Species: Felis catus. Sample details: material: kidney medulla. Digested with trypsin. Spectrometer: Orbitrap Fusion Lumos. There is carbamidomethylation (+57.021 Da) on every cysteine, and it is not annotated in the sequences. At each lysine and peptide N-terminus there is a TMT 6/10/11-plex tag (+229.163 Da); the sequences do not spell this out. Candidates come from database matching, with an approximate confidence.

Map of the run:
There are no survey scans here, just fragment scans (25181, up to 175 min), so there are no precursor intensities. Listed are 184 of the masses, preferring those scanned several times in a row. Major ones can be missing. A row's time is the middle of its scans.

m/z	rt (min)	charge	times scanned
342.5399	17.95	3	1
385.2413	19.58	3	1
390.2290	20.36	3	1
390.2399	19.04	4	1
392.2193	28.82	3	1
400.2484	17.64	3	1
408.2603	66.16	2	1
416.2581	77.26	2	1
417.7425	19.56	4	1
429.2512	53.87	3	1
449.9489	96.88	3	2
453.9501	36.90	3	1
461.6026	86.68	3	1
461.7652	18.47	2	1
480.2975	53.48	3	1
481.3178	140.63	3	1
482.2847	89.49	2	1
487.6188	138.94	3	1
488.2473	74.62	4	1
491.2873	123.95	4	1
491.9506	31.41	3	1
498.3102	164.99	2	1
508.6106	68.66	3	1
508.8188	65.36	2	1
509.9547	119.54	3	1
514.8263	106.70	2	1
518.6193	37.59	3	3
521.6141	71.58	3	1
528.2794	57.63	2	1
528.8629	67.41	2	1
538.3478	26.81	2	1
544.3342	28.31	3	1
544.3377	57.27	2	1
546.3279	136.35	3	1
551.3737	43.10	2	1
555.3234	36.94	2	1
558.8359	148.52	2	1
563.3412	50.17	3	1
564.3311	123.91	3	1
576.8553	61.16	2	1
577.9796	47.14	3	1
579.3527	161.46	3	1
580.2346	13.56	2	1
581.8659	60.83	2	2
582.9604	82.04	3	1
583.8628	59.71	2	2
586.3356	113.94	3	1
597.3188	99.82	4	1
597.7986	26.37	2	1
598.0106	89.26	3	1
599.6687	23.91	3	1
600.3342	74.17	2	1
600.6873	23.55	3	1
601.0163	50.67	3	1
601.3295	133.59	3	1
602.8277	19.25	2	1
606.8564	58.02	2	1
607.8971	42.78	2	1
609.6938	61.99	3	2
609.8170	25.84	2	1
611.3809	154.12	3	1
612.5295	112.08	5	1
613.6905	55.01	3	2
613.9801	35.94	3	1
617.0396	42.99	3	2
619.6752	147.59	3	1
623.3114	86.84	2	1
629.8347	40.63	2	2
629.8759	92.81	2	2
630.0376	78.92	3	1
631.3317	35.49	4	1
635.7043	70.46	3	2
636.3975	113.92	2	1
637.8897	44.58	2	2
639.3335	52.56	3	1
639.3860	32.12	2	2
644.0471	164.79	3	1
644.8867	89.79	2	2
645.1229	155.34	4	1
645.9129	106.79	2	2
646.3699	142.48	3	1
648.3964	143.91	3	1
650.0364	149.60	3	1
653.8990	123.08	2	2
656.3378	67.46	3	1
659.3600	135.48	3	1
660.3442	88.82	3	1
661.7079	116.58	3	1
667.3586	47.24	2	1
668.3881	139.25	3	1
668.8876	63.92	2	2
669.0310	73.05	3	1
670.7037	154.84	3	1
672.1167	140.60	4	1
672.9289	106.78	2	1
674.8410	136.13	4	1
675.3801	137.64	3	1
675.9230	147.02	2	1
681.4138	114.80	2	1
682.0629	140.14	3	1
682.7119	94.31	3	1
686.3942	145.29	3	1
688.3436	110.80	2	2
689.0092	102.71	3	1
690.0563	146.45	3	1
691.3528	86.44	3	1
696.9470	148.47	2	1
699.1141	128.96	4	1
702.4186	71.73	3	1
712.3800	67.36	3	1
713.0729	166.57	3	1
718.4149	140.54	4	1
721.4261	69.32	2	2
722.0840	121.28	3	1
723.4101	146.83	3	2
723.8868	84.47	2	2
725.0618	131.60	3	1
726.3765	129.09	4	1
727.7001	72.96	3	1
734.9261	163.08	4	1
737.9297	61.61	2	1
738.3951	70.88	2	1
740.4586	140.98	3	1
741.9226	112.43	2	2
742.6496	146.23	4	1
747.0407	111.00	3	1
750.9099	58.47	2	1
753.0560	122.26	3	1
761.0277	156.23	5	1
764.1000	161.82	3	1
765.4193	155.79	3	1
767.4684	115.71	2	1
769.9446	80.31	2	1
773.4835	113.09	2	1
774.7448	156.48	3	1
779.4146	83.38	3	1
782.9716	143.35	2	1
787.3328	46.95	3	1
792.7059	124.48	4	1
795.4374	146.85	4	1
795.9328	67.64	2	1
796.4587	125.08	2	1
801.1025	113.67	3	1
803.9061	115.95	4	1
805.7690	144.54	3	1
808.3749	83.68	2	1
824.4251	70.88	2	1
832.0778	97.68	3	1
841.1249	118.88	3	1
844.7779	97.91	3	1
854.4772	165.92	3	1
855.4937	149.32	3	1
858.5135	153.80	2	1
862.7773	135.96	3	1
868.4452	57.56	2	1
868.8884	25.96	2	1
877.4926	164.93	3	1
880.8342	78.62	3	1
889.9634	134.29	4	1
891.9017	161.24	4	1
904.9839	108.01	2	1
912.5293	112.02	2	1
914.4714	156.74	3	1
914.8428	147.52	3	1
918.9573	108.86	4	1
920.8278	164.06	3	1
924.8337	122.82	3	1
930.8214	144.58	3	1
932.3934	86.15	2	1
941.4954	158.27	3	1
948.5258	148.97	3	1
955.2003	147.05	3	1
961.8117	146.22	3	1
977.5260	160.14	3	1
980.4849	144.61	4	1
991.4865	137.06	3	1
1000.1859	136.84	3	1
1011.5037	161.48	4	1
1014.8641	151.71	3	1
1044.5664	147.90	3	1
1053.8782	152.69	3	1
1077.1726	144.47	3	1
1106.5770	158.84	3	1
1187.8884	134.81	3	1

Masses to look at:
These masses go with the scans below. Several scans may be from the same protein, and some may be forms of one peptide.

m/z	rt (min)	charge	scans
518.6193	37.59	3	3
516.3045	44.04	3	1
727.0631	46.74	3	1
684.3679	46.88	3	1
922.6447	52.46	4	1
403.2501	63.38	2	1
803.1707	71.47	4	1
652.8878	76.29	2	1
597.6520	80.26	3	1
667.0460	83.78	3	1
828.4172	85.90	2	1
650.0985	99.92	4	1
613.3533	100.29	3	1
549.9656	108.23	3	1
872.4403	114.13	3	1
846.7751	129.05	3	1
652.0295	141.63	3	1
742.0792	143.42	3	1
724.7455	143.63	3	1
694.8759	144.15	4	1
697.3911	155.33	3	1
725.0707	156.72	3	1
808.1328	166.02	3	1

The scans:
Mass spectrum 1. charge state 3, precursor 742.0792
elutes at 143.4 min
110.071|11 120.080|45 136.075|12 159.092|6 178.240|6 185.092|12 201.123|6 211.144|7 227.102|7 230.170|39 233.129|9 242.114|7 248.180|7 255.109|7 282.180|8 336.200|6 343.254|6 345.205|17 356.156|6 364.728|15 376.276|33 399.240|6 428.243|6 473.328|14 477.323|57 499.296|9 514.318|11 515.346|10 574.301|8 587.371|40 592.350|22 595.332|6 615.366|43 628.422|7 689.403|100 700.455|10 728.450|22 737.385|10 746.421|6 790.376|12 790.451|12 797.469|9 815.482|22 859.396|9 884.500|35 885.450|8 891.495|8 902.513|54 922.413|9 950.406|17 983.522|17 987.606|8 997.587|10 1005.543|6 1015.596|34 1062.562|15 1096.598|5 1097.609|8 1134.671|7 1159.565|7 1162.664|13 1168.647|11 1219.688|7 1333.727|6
Potential peptides: {"LGNTISSLFGGGTTPDTK": "very high"}
Protein: Hypoxia up-regulated protein 1 (HYOU1, A0ABI7ZPE1)
Interpreted peaks:
y_4	689.40
y_2	477.32
b_7	902.51
immonium F	120.08
b_4	615.37
a_4	587.37
tag ion	230.17
b_7-18	884.50
b_8	1015.60
y_1	376.28
y_3	592.35
b_6	815.48
b_5	728.45
y_4(2+)	345.21
y_9	1062.56
b_9	1162.66
y_5	790.45
b_3	514.32
a_5	700.46
b_8-18	997.59
b_6-18	797.47
y_6	891.50
a_8	987.61
a_9	1134.67
b_10	1219.69
y_8	1005.54
int(IS)	201.12
y_4-18(2+)	336.20
b_12	1333.73
b_1	343.25

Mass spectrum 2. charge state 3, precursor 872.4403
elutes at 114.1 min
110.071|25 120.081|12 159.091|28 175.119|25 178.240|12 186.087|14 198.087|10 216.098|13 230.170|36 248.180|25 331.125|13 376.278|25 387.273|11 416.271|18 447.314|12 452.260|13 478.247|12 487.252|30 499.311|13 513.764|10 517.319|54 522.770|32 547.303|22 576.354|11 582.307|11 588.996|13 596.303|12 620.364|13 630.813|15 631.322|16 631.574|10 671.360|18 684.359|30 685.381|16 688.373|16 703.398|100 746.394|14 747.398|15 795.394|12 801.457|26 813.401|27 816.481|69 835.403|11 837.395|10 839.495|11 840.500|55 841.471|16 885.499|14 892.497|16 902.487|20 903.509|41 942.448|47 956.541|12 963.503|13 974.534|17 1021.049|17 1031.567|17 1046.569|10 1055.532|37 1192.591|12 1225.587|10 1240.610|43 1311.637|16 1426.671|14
Potential peptides: {"SVTWISAGSADAGQLEEHCLVR": "very high"}
Protein: FIST C-domain domain-containing protein (UBE2Q2, A0ABI7YB17)
Interpreted peaks:
b_4	703.40
b_5	816.48
b_3	517.32
y_7	942.45
y_10	1240.61
b_6	903.51
y_8	1055.53
tag ion	230.17
y_5	684.36
immonium W	159.09
y_6	813.40
y_1	175.12
immonium H	110.07
y_4	547.30
b_2	416.27
b_8	1031.57
y_11	1311.64
b_4-18	685.38
y_12	1426.67
b_6-18	885.50
int(GQ)	186.09
int(GSAD)	331.13
int(SAG)	216.10
b_3-18	499.31
y_6-18	795.39
b_7-18	956.54
y_3	387.27
int(SAG-18)	198.09

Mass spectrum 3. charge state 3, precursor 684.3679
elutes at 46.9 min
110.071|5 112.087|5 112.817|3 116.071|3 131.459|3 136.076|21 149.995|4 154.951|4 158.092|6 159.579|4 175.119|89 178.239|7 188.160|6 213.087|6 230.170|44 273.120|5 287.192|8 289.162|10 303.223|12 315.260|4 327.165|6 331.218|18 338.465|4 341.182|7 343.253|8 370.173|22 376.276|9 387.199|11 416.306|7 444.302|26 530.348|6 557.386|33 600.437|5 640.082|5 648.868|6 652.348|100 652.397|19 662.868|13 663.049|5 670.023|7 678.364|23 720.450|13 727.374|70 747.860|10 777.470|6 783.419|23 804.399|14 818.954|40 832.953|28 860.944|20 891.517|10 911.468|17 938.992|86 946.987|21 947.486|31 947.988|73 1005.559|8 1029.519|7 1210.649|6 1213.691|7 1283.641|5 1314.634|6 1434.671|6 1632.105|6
Potential peptides: {"TIIYGNNYRPSGVPDR": "very high"}
Protein: Ig lambda variable (A0A291NH67)
Interpreted peaks:
y_1	175.12
b_15(2+)	938.99
y_7	727.37
tag ion	230.17
b_3	557.39
b_13(2+)	832.95
b_2	444.30
precursor-18(3+)	678.36
b_12(2+)	783.42
y_3-17	370.17
immonium Y	136.08
y_15(2+)	860.94
b_1	331.22
y_14(2+)	804.40
b_4	720.45
b_9(2+)	662.87
a_1	303.22
y_3	387.20
y_13(2+)	747.86
b_6	891.52
b_7	1005.56
a_2	416.31
y_9-17	1029.52
int(PSGV)	341.18
b_5	777.47
y_1-17	158.09
int(PD)	213.09
y_2-17	273.12
immonium R-17	112.09

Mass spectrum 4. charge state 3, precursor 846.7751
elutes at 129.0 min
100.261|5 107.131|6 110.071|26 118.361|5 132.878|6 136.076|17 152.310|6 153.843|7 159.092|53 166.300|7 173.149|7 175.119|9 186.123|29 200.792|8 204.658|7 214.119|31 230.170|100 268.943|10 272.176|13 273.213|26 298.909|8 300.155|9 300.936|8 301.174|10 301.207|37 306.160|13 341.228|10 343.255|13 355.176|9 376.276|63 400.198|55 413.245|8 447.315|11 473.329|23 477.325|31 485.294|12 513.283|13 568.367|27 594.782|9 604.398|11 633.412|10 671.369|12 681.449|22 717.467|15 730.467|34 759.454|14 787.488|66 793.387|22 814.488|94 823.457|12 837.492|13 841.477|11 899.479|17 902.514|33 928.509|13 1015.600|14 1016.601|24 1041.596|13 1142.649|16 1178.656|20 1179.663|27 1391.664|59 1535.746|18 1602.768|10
Potential peptides: {"LPGAICSLTCGGADIGTAM[Oxidation]AK": "very high"}
Protein: aldehyde dehydrogenase (NAD(+)) (ALDH7A1, A0ABI7ZXA3)
Interpreted peaks:
tag ion	230.17
y_1	376.28
b_4	568.37
b_5	681.45
b_9	1142.65
y_6-64	759.45
b_1	343.26
b_7	928.51
b_8	1041.60
y_6	823.46
b_6	841.48
y_2	447.32
b_14	1602.77

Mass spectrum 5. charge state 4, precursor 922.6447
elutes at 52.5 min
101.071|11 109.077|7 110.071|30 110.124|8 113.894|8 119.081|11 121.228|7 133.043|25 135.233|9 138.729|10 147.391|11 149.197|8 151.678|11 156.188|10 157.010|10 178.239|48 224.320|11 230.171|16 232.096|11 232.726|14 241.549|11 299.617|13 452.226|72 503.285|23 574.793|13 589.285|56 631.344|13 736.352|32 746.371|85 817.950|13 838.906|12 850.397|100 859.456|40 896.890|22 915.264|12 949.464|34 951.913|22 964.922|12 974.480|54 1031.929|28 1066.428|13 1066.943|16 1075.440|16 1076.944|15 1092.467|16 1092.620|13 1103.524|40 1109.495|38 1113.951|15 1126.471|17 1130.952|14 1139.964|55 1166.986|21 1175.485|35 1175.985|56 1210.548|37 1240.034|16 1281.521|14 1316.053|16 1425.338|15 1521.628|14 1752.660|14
Potential peptides: {"LCQDIDECESGTHQCSEAQTCVNFHGGYR": "very high"}
Protein: EGF-like domain-containing protein (EFEMP2, A0ABI7ZMI9)
Interpreted peaks:
y_7	850.40
b_4	746.37
y_4	452.23
b_18(2+) M+1	1175.99
y_5	589.29
b_17(2+)	1139.96
b_6	974.48
b_7	1103.52
b_5	859.46
y_9	1109.50
y_10	1210.55
b_18(2+)	1175.49
y_8	949.46
y_6	736.35
immonium H	110.07
b_15(2+)	1031.93
immonium C(cam)	133.04
b_2	503.29
b_14(2+)	951.91
y_9-17	1092.47
b_16(2+)	1075.44
tag ion	230.17
b_17-18(2+)	1130.95
b_20-17(2+)	1281.52
b_3	631.34
immonium Q	101.07

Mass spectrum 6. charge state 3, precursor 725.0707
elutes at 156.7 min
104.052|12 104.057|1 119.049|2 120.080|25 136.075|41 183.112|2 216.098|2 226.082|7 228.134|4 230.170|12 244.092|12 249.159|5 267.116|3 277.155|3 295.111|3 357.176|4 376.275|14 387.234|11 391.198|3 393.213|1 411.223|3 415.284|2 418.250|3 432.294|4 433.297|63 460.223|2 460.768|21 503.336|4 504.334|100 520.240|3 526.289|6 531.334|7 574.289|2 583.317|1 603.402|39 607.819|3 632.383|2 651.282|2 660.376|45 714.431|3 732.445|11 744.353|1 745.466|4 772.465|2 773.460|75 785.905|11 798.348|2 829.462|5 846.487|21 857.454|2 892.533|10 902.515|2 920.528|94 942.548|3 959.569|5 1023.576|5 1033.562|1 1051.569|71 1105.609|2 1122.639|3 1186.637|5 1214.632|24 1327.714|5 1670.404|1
Potential peptides: {"TSLELFMYLNEVAGK": "very high"}
Protein: argininosuccinate synthase (ASS1, A0ABI7Y4R5)
Interpreted peaks:
y_3	504.33
b_6	920.53
b_5	773.46
b_7	1051.57
y_2	433.30
b_4	660.38
immonium Y	136.08
y_4	603.40
immonium F	120.08
b_8	1214.63
y_6	846.49
y_1	376.28
immonium M	104.05
int(NE)	244.09
tag ion	230.17
y_5	732.45
a_6	892.53
int(NE-18)	226.08
b_3	531.33
int(YL-28)	249.16
b_9	1327.71
y_6-17	829.46
y_7	959.57
a_7	1023.58
a_8	1186.64
a_5	745.47
a_3	503.34
int(LNE)	357.18
int(LN)	228.13
int(MY-28)	267.12
int(MY)	295.11
int(YLN)	391.20
y_8	1122.64
b_2	418.25
int(YL)	277.16
int(YLNE)	520.24
y_5-18	714.43
y_7-17	942.55
a_4	632.38
int(NE-28)	216.10
b_6-18	902.52
y_2-18	415.28
y_8-17	1105.61
b_7-18	1033.56

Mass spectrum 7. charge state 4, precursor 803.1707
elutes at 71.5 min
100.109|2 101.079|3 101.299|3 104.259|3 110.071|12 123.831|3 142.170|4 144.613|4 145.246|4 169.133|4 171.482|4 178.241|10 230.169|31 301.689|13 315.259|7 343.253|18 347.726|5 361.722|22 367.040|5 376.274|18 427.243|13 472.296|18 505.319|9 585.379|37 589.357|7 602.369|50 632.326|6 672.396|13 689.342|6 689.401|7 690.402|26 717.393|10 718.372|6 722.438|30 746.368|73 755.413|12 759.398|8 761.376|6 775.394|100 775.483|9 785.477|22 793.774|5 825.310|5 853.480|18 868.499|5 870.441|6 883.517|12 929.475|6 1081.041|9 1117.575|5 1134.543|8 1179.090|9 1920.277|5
Potential peptides: {"ILEHMPVSNQKPDTDEAEDPEK": "high"}
Protein: RNA helicase (DDX23, A0ABI8AK05)
Interpreted peaks:
y_3	602.37
b_3	585.38
tag ion	230.17
b_4	722.44
b_4(2+)	361.72
b_5	853.48
b_1	343.25
y_1	376.27
b_5(2+)	427.24
y_3(2+)	301.69
int(PVSNQK)	883.52
immonium H	110.07
y_4	717.39
y_17(2+)	1179.09
y_15(2+)	1081.04
y_2	505.32
a_1	315.26
b_11(2+)	868.50

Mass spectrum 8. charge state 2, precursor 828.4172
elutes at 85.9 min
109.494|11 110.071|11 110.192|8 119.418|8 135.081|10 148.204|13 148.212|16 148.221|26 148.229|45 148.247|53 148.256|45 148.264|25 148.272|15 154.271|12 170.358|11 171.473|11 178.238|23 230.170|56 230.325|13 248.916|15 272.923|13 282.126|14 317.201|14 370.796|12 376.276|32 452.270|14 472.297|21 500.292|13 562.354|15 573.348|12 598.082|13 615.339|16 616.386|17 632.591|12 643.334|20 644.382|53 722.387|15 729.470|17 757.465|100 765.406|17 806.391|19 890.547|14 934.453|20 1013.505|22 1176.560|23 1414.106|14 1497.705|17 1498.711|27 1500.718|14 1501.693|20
Potential peptides: {"SYYYQCWK": "very high"}
Protein: MAC-inhibitory protein (A0ABI7Z3H5)
Interpreted peaks:
tag ion	230.17
y_1	376.28
y_6	1176.56
y_5	1013.51
b_3	643.33
b_5	934.45
b_4	806.39
a_3	615.34
y_2	562.35
y_3	722.39
b_1	317.20
a_2	452.27

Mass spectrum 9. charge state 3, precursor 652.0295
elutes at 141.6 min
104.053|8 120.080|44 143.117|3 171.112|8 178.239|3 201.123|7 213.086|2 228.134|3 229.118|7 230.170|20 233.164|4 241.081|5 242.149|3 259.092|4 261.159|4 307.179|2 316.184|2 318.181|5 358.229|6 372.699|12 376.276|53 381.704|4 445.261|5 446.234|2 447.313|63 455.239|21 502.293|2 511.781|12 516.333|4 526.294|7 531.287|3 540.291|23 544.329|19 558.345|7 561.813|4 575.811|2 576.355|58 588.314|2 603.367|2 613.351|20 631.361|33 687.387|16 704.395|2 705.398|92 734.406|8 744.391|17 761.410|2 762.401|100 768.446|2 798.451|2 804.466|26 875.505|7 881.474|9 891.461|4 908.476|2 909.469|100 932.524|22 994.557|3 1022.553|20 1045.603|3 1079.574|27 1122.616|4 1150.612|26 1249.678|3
Potential peptides: {"QSVSMFLGAVEEAK": "very high"}
Protein: aldehyde dehydrogenase (NAD(+)) (ALDH7A1, A0ABI7ZXA3)
Interpreted peaks:
b_6	909.47
b_5	762.40
y_4	705.40
y_2	447.31
y_3	576.36
y_1	376.28
immonium F	120.08
b_4	631.36
b_8	1079.57
y_5	804.47
b_9	1150.61
y_7	932.52
tag ion	230.17
b_7	1022.55
b_4-18	613.35
b_3	544.33
b_5-18	744.39
y_4-18	687.39
a_6	881.47
a_5	734.41
immonium M	104.05
int(LG)	171.11
y_3-18	558.35
int(VE)	229.12
y_6	875.51
int(VE-28)	201.12
b_1	358.23
b_2	445.26
int(FLG)	318.18
int(EE-18)	241.08
int(FL-28)	233.16
int(EE)	259.09
a_9	1122.62
b_6-18	891.46
int(FL)	261.16
a_3	516.33
int(LGA)	242.15
y_8	1045.60
int(LG-28)	143.12
int(GAV)	228.13
a_7	994.56
b_10	1249.68
a_4	603.37

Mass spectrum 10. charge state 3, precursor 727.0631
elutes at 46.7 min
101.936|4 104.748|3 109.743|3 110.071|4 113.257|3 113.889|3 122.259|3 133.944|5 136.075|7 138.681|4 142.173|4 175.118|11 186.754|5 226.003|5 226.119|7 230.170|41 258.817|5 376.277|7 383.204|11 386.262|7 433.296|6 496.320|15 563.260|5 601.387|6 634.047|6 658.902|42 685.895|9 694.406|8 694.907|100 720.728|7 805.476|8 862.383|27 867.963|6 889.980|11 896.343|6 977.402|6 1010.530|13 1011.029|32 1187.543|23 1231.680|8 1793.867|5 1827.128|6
Potential peptides: {"GVFTKPIDSSCQPQR selected as M+1": "high"}
Protein: Zinc finger protein 185 with LIM domain (ZNF185, A0ABI7VS07)
Interpreted peaks:
b_8(2+)	658.90
tag ion	230.17
y_7	862.38
y_10	1187.54
b_5(2+)	496.32
y_3-17	383.20
y_1	175.12
b_12(2+)	889.98
precursor-18(3+)	720.73
b_2	386.26
y_8	977.40
b_7(2+)	601.39

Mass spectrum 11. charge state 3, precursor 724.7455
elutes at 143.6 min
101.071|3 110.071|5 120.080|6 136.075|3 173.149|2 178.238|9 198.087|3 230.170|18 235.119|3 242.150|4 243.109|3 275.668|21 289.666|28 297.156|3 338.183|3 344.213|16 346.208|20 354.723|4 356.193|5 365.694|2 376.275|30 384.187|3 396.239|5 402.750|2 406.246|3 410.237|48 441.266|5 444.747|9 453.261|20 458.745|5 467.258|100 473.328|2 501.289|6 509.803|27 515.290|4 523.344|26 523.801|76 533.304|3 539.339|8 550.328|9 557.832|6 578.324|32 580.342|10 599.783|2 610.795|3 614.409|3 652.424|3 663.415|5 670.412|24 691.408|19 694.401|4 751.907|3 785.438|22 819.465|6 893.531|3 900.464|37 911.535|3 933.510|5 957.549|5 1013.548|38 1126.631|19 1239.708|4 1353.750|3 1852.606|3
Potential peptides: {"NPHLQNLLLDDFFK": "very high"}
Protein: 6-phosphogluconate dehydrogenase, decarboxylating (PGD, A0ABI8A0Y7)
Interpreted peaks:
b_6(2+)	467.26
b_7(2+)	523.80
b_5(2+)	410.24
y_6	1013.55
y_5	900.46
b_3	578.32
y_1	376.28
b_3(2+)	289.67
y_2	523.34
y_3	670.41
y_4	785.44
b_4(2+)	346.21
b_4	691.41
y_7	1126.63
tag ion	230.17
b_1	344.21
b_8(2+)	580.34
a_3	550.33
immonium F	120.08
b_5	819.47
b_2	441.27
a_4	663.42
immonium H	110.07
int(LQN)	356.19
b_6-17(2+)	458.75
b_6	933.51
int(LQ)	242.15
b_10(2+)	694.40
b_7-17(2+)	515.29
y_8	1239.71
int(QN)	243.11
b_11(2+)	751.91
immonium Q	101.07
y_9	1353.75
int(PH)	235.12

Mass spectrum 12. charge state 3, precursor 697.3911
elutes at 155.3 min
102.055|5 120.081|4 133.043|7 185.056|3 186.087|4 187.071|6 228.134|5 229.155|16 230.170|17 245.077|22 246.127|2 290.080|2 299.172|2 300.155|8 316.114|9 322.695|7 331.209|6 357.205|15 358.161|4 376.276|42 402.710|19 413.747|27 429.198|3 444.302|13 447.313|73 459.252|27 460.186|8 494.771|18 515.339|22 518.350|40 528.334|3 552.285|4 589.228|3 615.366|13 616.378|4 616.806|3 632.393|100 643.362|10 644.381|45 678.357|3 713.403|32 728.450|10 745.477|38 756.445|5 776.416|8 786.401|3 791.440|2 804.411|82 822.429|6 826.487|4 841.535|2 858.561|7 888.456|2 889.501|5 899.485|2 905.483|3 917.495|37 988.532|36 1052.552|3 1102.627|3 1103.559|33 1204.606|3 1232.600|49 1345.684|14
Potential peptides: {"TIAECLADELINAAK": "very high"}
Protein: Small ribosomal subunit protein uS7 (RPS5, A0ABI8APY7)
Interpreted peaks:
y_4	632.39
b_5	804.41
y_2	447.31
b_9	1232.60
b_4	644.38
y_1	376.28
y_3	518.35
y_5	745.48
b_6	917.50
b_7	988.53
b_8	1103.56
int(DE)	245.08
b_3	515.34
tag ion	230.17
b_10	1345.68
y_4-17	615.37
b_2	444.30
y_5-17	728.45
int(ADE)	316.11
int(CLAD)	460.19
a_5	776.42
int(LAD)	300.16
y_6	858.56
immonium C(cam)	133.04
int(AD)	187.07
immonium E	102.06
int(IN)	228.13
a_6	889.50
int(NA)	186.09
int(DEL)	358.16
a_9	1204.61
b_5-18	786.40
y_8	1102.63
int(LADE)	429.20
int(INA)	299.17
y_6-17	841.54
b_6-18	899.49
int(EC)	290.08

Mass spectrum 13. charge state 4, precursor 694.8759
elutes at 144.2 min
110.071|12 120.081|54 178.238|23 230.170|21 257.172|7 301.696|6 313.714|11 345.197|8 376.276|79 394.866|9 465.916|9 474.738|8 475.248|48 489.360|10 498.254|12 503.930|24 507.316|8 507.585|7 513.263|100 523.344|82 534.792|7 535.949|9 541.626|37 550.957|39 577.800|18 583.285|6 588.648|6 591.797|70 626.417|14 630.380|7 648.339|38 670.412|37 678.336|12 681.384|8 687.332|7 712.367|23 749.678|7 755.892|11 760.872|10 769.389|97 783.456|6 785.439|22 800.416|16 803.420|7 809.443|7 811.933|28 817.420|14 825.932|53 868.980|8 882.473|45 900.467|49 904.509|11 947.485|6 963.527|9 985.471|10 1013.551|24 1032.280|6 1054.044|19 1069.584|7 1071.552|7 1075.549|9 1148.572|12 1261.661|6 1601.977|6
Against scan 11, the neutral mass is about 604.26 Da heavier. The peaks in common include scan 11's y_1, y_2, y_3, y_4, y_5 and y_6. Moved by the same mass, divided by the ion's charge: that scan's b_3(2+) to 591.80 (b_8(2+) here), b_4(2+) to 648.34 (b_9(2+) here), b_5(2+) to 712.37 (b_10(2+) here), b_6(2+) to 769.39 (b_11(2+) here), b_7(2+) to 825.93 (b_12(2+) here).
Potential peptides: {"DAFDRNPHLQNLLLDDFFK": "very high"}
Protein: 6-phosphogluconate dehydrogenase, decarboxylating (PGD, A0ABI8A0Y7)
Interpreted peaks:
b_11(3+)	513.26
b_11(2+)	769.39
y_2	523.34
y_1	376.28
b_8(2+)	591.80
immonium F	120.08
b_12(2+)	825.93
y_5	900.47
b_10(3+)	475.25
b_13(2+)	882.47
b_12(3+)	550.96
b_9(2+)	648.34
y_3	670.41
y_6	1013.55
b_10(2+)	712.37
y_4	785.44
tag ion	230.17
b_16(2+)	1054.04
immonium H	110.07
b_4	678.34
b_11-17(2+)	760.87
b_8(3+)	394.87
y_14-17(2+)	963.53
b_6(2+)	474.74
b_1	345.20
b_13(3+)	588.65
b_8-17(2+)	583.29

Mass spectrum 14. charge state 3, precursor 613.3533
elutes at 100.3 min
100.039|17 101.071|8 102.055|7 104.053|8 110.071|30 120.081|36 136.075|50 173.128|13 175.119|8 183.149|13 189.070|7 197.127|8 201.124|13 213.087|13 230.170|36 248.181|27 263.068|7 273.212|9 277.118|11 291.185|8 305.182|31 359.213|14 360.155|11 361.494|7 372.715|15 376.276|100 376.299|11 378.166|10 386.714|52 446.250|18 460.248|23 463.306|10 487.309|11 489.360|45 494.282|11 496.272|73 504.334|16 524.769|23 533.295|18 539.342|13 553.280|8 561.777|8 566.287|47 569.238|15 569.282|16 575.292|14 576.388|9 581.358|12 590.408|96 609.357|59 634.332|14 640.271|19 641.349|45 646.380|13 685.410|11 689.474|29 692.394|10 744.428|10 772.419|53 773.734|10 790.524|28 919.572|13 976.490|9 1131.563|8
Potential peptides: {"EHLYFETVTIK": "very high"}
Protein: Prealbumin-like fold domain-containing protein (A0ABI7XG29)
Interpreted peaks:
y_1	376.28
y_3	590.41
b_2	496.27
b_3	609.36
b_4	772.42
b_4(2+)	386.71
immonium Y	136.08
b_7-18(2+)	566.29
y_2	489.36
immonium F	120.08
tag ion	230.17
b_3(2+)	305.18
immonium H	110.07
y_4	689.47
y_5	790.52
b_6(2+)	524.77
b_5(2+)	460.25
b_1	359.21
b_7(2+)	575.29
int(TV-28)	173.13
y_6	919.57
int(TV)	201.12
a_3	581.36
int(FET-18)	360.16
int(FE)	277.12
int(FET)	378.17
a_4	744.43
b_7-18	1131.56
immonium E	102.06

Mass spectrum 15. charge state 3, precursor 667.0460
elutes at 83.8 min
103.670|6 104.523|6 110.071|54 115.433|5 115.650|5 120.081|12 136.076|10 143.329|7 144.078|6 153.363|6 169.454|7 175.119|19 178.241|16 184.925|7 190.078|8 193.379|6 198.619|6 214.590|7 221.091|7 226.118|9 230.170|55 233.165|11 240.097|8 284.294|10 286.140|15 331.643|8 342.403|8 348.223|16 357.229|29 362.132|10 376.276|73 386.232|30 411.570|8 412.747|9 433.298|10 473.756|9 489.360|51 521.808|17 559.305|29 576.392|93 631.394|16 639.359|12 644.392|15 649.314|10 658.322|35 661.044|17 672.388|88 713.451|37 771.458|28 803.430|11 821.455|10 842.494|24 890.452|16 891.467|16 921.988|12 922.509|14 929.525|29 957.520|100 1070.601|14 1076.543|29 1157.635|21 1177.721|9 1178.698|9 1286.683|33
Potential peptides: {"QSGGIVADLSEHSLK": "very high"}
Protein: Protein phosphatase 1 regulatory subunit 7 (PPP1R7, A0ABI7XGP7)
Interpreted peaks:
b_8	957.52
y_3	576.39
b_5	672.39
y_1	376.28
tag ion	230.17
immonium H	110.07
y_2	489.36
y_4	713.45
b_11	1286.68
b_4	559.31
y_4(2+)	357.23
y_6	929.53
b_6	771.46
b_7	842.49
b_10	1157.64
y_7(2+)	521.81
precursor-18(3+)	661.04
y_4-18(2+)	348.22
int(VAD)	286.14
a_5	644.39
b_9	1070.60
b_14-18(2+)	803.43
y_14(2+)	821.46
y_5-18(2+)	412.75

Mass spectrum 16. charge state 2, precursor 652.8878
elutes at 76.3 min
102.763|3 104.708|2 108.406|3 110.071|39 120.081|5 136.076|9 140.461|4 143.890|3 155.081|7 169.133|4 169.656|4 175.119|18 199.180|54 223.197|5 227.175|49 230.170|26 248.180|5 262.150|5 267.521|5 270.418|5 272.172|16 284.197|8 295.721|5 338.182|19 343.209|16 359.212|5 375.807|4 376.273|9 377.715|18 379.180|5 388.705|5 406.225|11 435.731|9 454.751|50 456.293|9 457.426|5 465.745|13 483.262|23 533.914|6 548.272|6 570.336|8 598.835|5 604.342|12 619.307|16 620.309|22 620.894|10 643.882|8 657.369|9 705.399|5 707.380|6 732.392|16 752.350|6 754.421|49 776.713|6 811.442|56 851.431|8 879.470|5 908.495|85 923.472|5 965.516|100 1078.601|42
Potential peptides: unknown

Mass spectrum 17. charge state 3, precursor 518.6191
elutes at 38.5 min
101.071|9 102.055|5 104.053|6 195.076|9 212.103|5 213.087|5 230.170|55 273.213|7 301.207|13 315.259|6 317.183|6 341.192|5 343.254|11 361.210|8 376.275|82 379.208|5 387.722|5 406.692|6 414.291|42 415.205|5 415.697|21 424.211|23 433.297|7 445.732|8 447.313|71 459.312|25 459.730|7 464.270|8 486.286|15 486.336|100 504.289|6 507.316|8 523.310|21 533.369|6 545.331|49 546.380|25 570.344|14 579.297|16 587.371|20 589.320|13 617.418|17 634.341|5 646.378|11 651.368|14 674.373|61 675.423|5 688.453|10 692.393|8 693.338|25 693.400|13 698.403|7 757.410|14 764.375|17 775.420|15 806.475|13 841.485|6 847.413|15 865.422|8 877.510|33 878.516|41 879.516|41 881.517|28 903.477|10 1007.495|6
Potential peptides: {"ALMETQQM[Oxidation]K": "very high"}
Protein: Fibrinogen alpha chain (FGA, A0ABI7Z0H7)
Interpreted peaks:
y_1	376.28
b_4	674.37
tag ion	230.17
b_3	545.33
b_2	414.29
y_2-64	459.31
y_2	523.31
y_3-64	587.37
b_5	775.42
b_5-18	757.41
y_3	651.37
b_1	301.21
a_4	646.38
b_6	903.48
immonium Q	101.07
a_1	273.21
immonium M	104.05
immonium E	102.06
y_3-17	634.34

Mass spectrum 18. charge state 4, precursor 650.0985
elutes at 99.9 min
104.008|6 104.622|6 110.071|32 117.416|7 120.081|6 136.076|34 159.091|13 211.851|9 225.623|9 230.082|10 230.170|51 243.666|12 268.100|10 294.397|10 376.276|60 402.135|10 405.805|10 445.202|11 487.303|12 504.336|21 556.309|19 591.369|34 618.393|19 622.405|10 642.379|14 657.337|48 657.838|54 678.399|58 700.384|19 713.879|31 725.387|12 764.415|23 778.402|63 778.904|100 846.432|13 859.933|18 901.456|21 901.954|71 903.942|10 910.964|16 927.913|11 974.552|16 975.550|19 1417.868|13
Potential peptides: {"GAYSVGPLHSDLEYTVSSQK selected as M+1": "very high"}
Protein: Prealbumin-like fold domain-containing protein (A0ABI7XG29)
Interpreted peaks:
b_13(2+) M+1	778.90
b_15-18(2+) M+1	901.95
b_13(2+)	778.40
y_1	376.28
y_4	678.40
b_11(2+) M+1	657.84
tag ion	230.17
b_11(2+)	657.34
y_3	591.37
immonium Y	136.08
immonium H	110.07
b_12(2+)	713.88
b_6	764.42
y_2	504.34
b_15-18(2+)	901.46
b_9(2+)	556.31
b_8 M+1	975.55
b_14(2+)	859.93
b_8	974.55
y_2-17	487.30

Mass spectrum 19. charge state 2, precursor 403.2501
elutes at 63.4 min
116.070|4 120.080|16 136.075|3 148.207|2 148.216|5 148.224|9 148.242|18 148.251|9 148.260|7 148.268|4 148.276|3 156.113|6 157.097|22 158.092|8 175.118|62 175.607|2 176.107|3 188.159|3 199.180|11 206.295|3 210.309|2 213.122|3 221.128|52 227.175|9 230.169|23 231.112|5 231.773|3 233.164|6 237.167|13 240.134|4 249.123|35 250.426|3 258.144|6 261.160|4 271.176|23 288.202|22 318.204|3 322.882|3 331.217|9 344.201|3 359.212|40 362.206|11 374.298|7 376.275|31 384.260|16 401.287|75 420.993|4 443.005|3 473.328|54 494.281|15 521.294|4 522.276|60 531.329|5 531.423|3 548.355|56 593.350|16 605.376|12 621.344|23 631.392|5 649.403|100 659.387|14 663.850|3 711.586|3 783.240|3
Potential peptides: not identified

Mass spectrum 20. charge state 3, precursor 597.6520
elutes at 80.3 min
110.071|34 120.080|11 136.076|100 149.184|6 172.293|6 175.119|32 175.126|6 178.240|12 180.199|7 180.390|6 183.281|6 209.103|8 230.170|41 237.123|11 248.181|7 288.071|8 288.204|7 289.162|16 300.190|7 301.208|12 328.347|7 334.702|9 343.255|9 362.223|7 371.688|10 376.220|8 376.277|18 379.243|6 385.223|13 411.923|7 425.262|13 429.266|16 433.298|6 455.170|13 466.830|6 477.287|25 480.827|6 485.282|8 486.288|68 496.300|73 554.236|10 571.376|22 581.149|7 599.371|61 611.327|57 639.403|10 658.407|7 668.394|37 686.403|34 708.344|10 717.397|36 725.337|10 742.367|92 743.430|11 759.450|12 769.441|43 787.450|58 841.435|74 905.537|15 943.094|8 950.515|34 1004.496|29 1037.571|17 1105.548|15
Potential peptides: {"AQGLSTYVMDAHIR": "very high"}
Protein: Glycine N-acyltransferase-like protein (GLYAT, A0ABI7YFY7)
Interpreted peaks:
immonium Y	136.08
y_6	742.37
y_7	841.44
y_4	496.30
b_3	486.29
b_4	599.37
b_6	787.45
y_5	611.33
b_6-18	769.44
tag ion	230.17
b_5-18	668.39
immonium H	110.07
b_5	686.40
b_7	950.52
y_1	175.12
y_8	1004.50
a_4	571.38
b_2	429.27
y_9	1105.55
y_3	425.26
int(MDAH)	455.17
b_1	301.21
y_6-17	725.34
y_6(2+)	371.69
int(AH)	209.10
y_2	288.20
a_5	658.41

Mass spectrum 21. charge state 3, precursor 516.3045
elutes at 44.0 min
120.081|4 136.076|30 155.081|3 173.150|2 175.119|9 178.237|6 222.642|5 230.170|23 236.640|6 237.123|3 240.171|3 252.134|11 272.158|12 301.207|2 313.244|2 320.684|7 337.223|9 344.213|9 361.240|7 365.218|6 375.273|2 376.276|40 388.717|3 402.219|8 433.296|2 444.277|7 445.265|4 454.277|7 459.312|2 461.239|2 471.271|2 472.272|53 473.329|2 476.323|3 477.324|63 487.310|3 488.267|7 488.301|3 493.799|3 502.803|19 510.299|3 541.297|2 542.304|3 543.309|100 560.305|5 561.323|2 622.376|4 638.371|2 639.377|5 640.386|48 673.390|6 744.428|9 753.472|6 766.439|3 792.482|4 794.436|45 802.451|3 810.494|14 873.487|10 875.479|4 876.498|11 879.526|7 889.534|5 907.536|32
Potential peptides: {"NQAPPGLYTK": "very high"}
Protein: argininosuccinate synthase (ASS1, A0ABI7Y4R5)
Interpreted peaks:
b_3	543.31
y_2	477.32
b_2	472.27
y_3	640.39
b_6	794.44
y_1	376.28
immonium Y	136.08
tag ion	230.17
y_7(2+)	502.80
y_5	810.49
int(PPG)	252.13
b_1	344.21
a_2	444.28
y_6(2+)	454.28
y_4	753.47
int(PPGL)	365.22
y_6-18	889.53
y_3-18	622.38
y_5-18	792.48
int(PG)	155.08
a_6	766.44
precursor-18(3+)	510.30
y_7-18(2+)	493.80
y_2-18	459.31

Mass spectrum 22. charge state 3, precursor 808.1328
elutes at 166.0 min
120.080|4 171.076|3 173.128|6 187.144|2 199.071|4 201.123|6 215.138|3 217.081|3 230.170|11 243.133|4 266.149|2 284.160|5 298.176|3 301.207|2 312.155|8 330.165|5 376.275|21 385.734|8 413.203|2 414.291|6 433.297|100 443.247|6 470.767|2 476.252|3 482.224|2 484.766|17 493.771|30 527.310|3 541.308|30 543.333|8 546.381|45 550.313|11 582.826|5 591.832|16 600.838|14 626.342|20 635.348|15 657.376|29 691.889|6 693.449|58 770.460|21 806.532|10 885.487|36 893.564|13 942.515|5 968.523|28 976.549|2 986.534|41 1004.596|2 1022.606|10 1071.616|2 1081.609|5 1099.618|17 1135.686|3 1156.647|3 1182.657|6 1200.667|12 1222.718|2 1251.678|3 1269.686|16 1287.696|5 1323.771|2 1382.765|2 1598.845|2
Potential peptides: {"AIENIDTLTSLESLFLGK": "very high"}
Protein: Protein phosphatase 1 regulatory subunit 7 (PPP1R7, A0ABI7XGP7)
Interpreted peaks:
y_2	433.30
y_4	693.45
y_3	546.38
b_7	986.53
b_6	885.49
b_4	657.38
b_7-18	968.52
y_1	376.28
b_5	770.46
b_8	1099.62
b_10-18	1269.69
y_6	893.56
b_9	1200.67
tag ion	230.17
y_7	1022.61
y_5	806.53
b_3	543.33
int(IDT-18)	312.16
int(SL)	201.12
b_2	414.29
int(SL-28)	173.13
int(IDTL)	443.25
b_9-18	1182.66
b_8-18	1081.61
b_10	1287.70
int(IDT)	330.17
int(DT-18)	199.07
immonium F	120.08
int(IE)	243.13
int(DT)	217.08
int(TL)	215.14
y_8	1135.69
y_7-18	1004.60
b_13-18	1598.85
y_9	1222.72
b_11-18	1382.77
b_1	301.21
int(TL-28)	187.14
y_10	1323.77

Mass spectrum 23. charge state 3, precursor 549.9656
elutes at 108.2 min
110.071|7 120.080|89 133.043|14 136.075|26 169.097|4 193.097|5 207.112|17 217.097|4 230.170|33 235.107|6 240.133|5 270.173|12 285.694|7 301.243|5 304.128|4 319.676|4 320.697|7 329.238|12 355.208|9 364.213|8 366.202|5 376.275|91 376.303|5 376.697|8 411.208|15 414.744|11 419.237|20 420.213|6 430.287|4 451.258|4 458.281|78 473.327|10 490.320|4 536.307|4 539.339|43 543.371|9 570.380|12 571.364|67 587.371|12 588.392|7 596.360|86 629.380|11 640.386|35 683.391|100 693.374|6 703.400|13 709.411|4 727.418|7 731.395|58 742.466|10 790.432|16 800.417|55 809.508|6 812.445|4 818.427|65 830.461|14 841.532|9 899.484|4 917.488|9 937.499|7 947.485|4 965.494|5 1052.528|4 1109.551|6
Potential peptides: {"VELCSFSGYK": "very high"}
Protein: Large ribosomal subunit protein eL24 (RPL24, Q66WF5)
Interpreted peaks:
y_4	683.39
y_1	376.28
immonium F	120.08
y_3	596.36
b_2	458.28
b_3	571.36
b_5	818.43
b_4	731.40
b_5-18	800.42
y_2	539.34
tag ion	230.17
immonium Y	136.08
int(SF-28)	207.11
a_5	790.43
y_5	830.46
immonium C(cam)	133.04
a_4	703.40
b_1	329.24
y_2(2+)	270.17
a_3	543.37
y_6	917.49
a_6	937.50
int(SF)	235.11
b_8	1109.55
b_6	965.49
a_1	301.24
b_7	1052.53
b_6-18	947.49
a_2	430.29
y_5-18	812.45
y_6-18	899.48
int(SF-18)	217.10

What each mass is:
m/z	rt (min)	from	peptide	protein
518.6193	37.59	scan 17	ALMETQQM[Oxidation]K	FGA
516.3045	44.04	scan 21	NQAPPGLYTK	ASS1
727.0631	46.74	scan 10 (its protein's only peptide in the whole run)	GVFTKPIDSSCQPQR selected as M+1	ZNF185 (rests on one peptide)
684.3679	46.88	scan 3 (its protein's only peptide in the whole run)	TIIYGNNYRPSGVPDR	Ig lambda variable (A0A291NH67) (rests on one peptide)
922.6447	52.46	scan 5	LCQDIDECESGTHQCSEAQTCVNFHGGYR	EFEMP2
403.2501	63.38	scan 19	unknown	-
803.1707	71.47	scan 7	ILEHMPVSNQKPDTDEAEDPEK	DDX23
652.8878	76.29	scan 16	unknown	-
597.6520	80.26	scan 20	AQGLSTYVMDAHIR	GLYAT
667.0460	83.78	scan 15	QSGGIVADLSEHSLK	PPP1R7
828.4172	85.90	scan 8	SYYYQCWK	MAC-inhibitory protein (A0ABI7Z3H5)
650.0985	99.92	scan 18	GAYSVGPLHSDLEYTVSSQK selected as M+1	Prealbumin-like fold domain-containing protein (A0ABI7XG29)
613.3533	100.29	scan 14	EHLYFETVTIK	Prealbumin-like fold domain-containing protein (A0ABI7XG29)
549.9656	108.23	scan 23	VELCSFSGYK	RPL24
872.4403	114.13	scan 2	SVTWISAGSADAGQLEEHCLVR	UBE2Q2
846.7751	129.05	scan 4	LPGAICSLTCGGADIGTAM[Oxidation]AK	ALDH7A1
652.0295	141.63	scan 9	QSVSMFLGAVEEAK	ALDH7A1
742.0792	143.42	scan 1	LGNTISSLFGGGTTPDTK	HYOU1
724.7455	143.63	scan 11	NPHLQNLLLDDFFK	PGD
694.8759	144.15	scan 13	DAFDRNPHLQNLLLDDFFK	PGD
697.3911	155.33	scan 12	TIAECLADELINAAK	RPS5
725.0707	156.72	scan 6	TSLELFMYLNEVAGK	ASS1
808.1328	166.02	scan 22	AIENIDTLTSLESLFLGK	PPP1R7

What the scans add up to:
- Scans 4 and 9: 2 peptides of aldehyde dehydrogenase (NAD(+)) (ALDH7A1, A0ABI7ZXA3). These scans cover residues 318-338 and 451-464 of its 614 residues.
- Scans 6 and 21: 2 peptides of argininosuccinate synthase (ASS1, A0ABI7Y4R5). These scans cover residues 251-260 and 297-311 of its 463 residues.
- Scans 11 and 13: 2 peptides of 6-phosphogluconate dehydrogenase, decarboxylating (PGD, A0ABI8A0Y7). These scans cover residues 378-396 of its 483 residues.
- Scans 14 and 18: 2 peptides of Prealbumin-like fold domain-containing protein (A0ABI7XG29). These scans cover residues 382-392 and 836-855 of its 1280 residues.
- Scans 15 and 22: 2 peptides of Protein phosphatase 1 regulatory subunit 7 (PPP1R7, A0ABI7XGP7). These scans cover residues 29-43 and 194-211 of its 354 residues.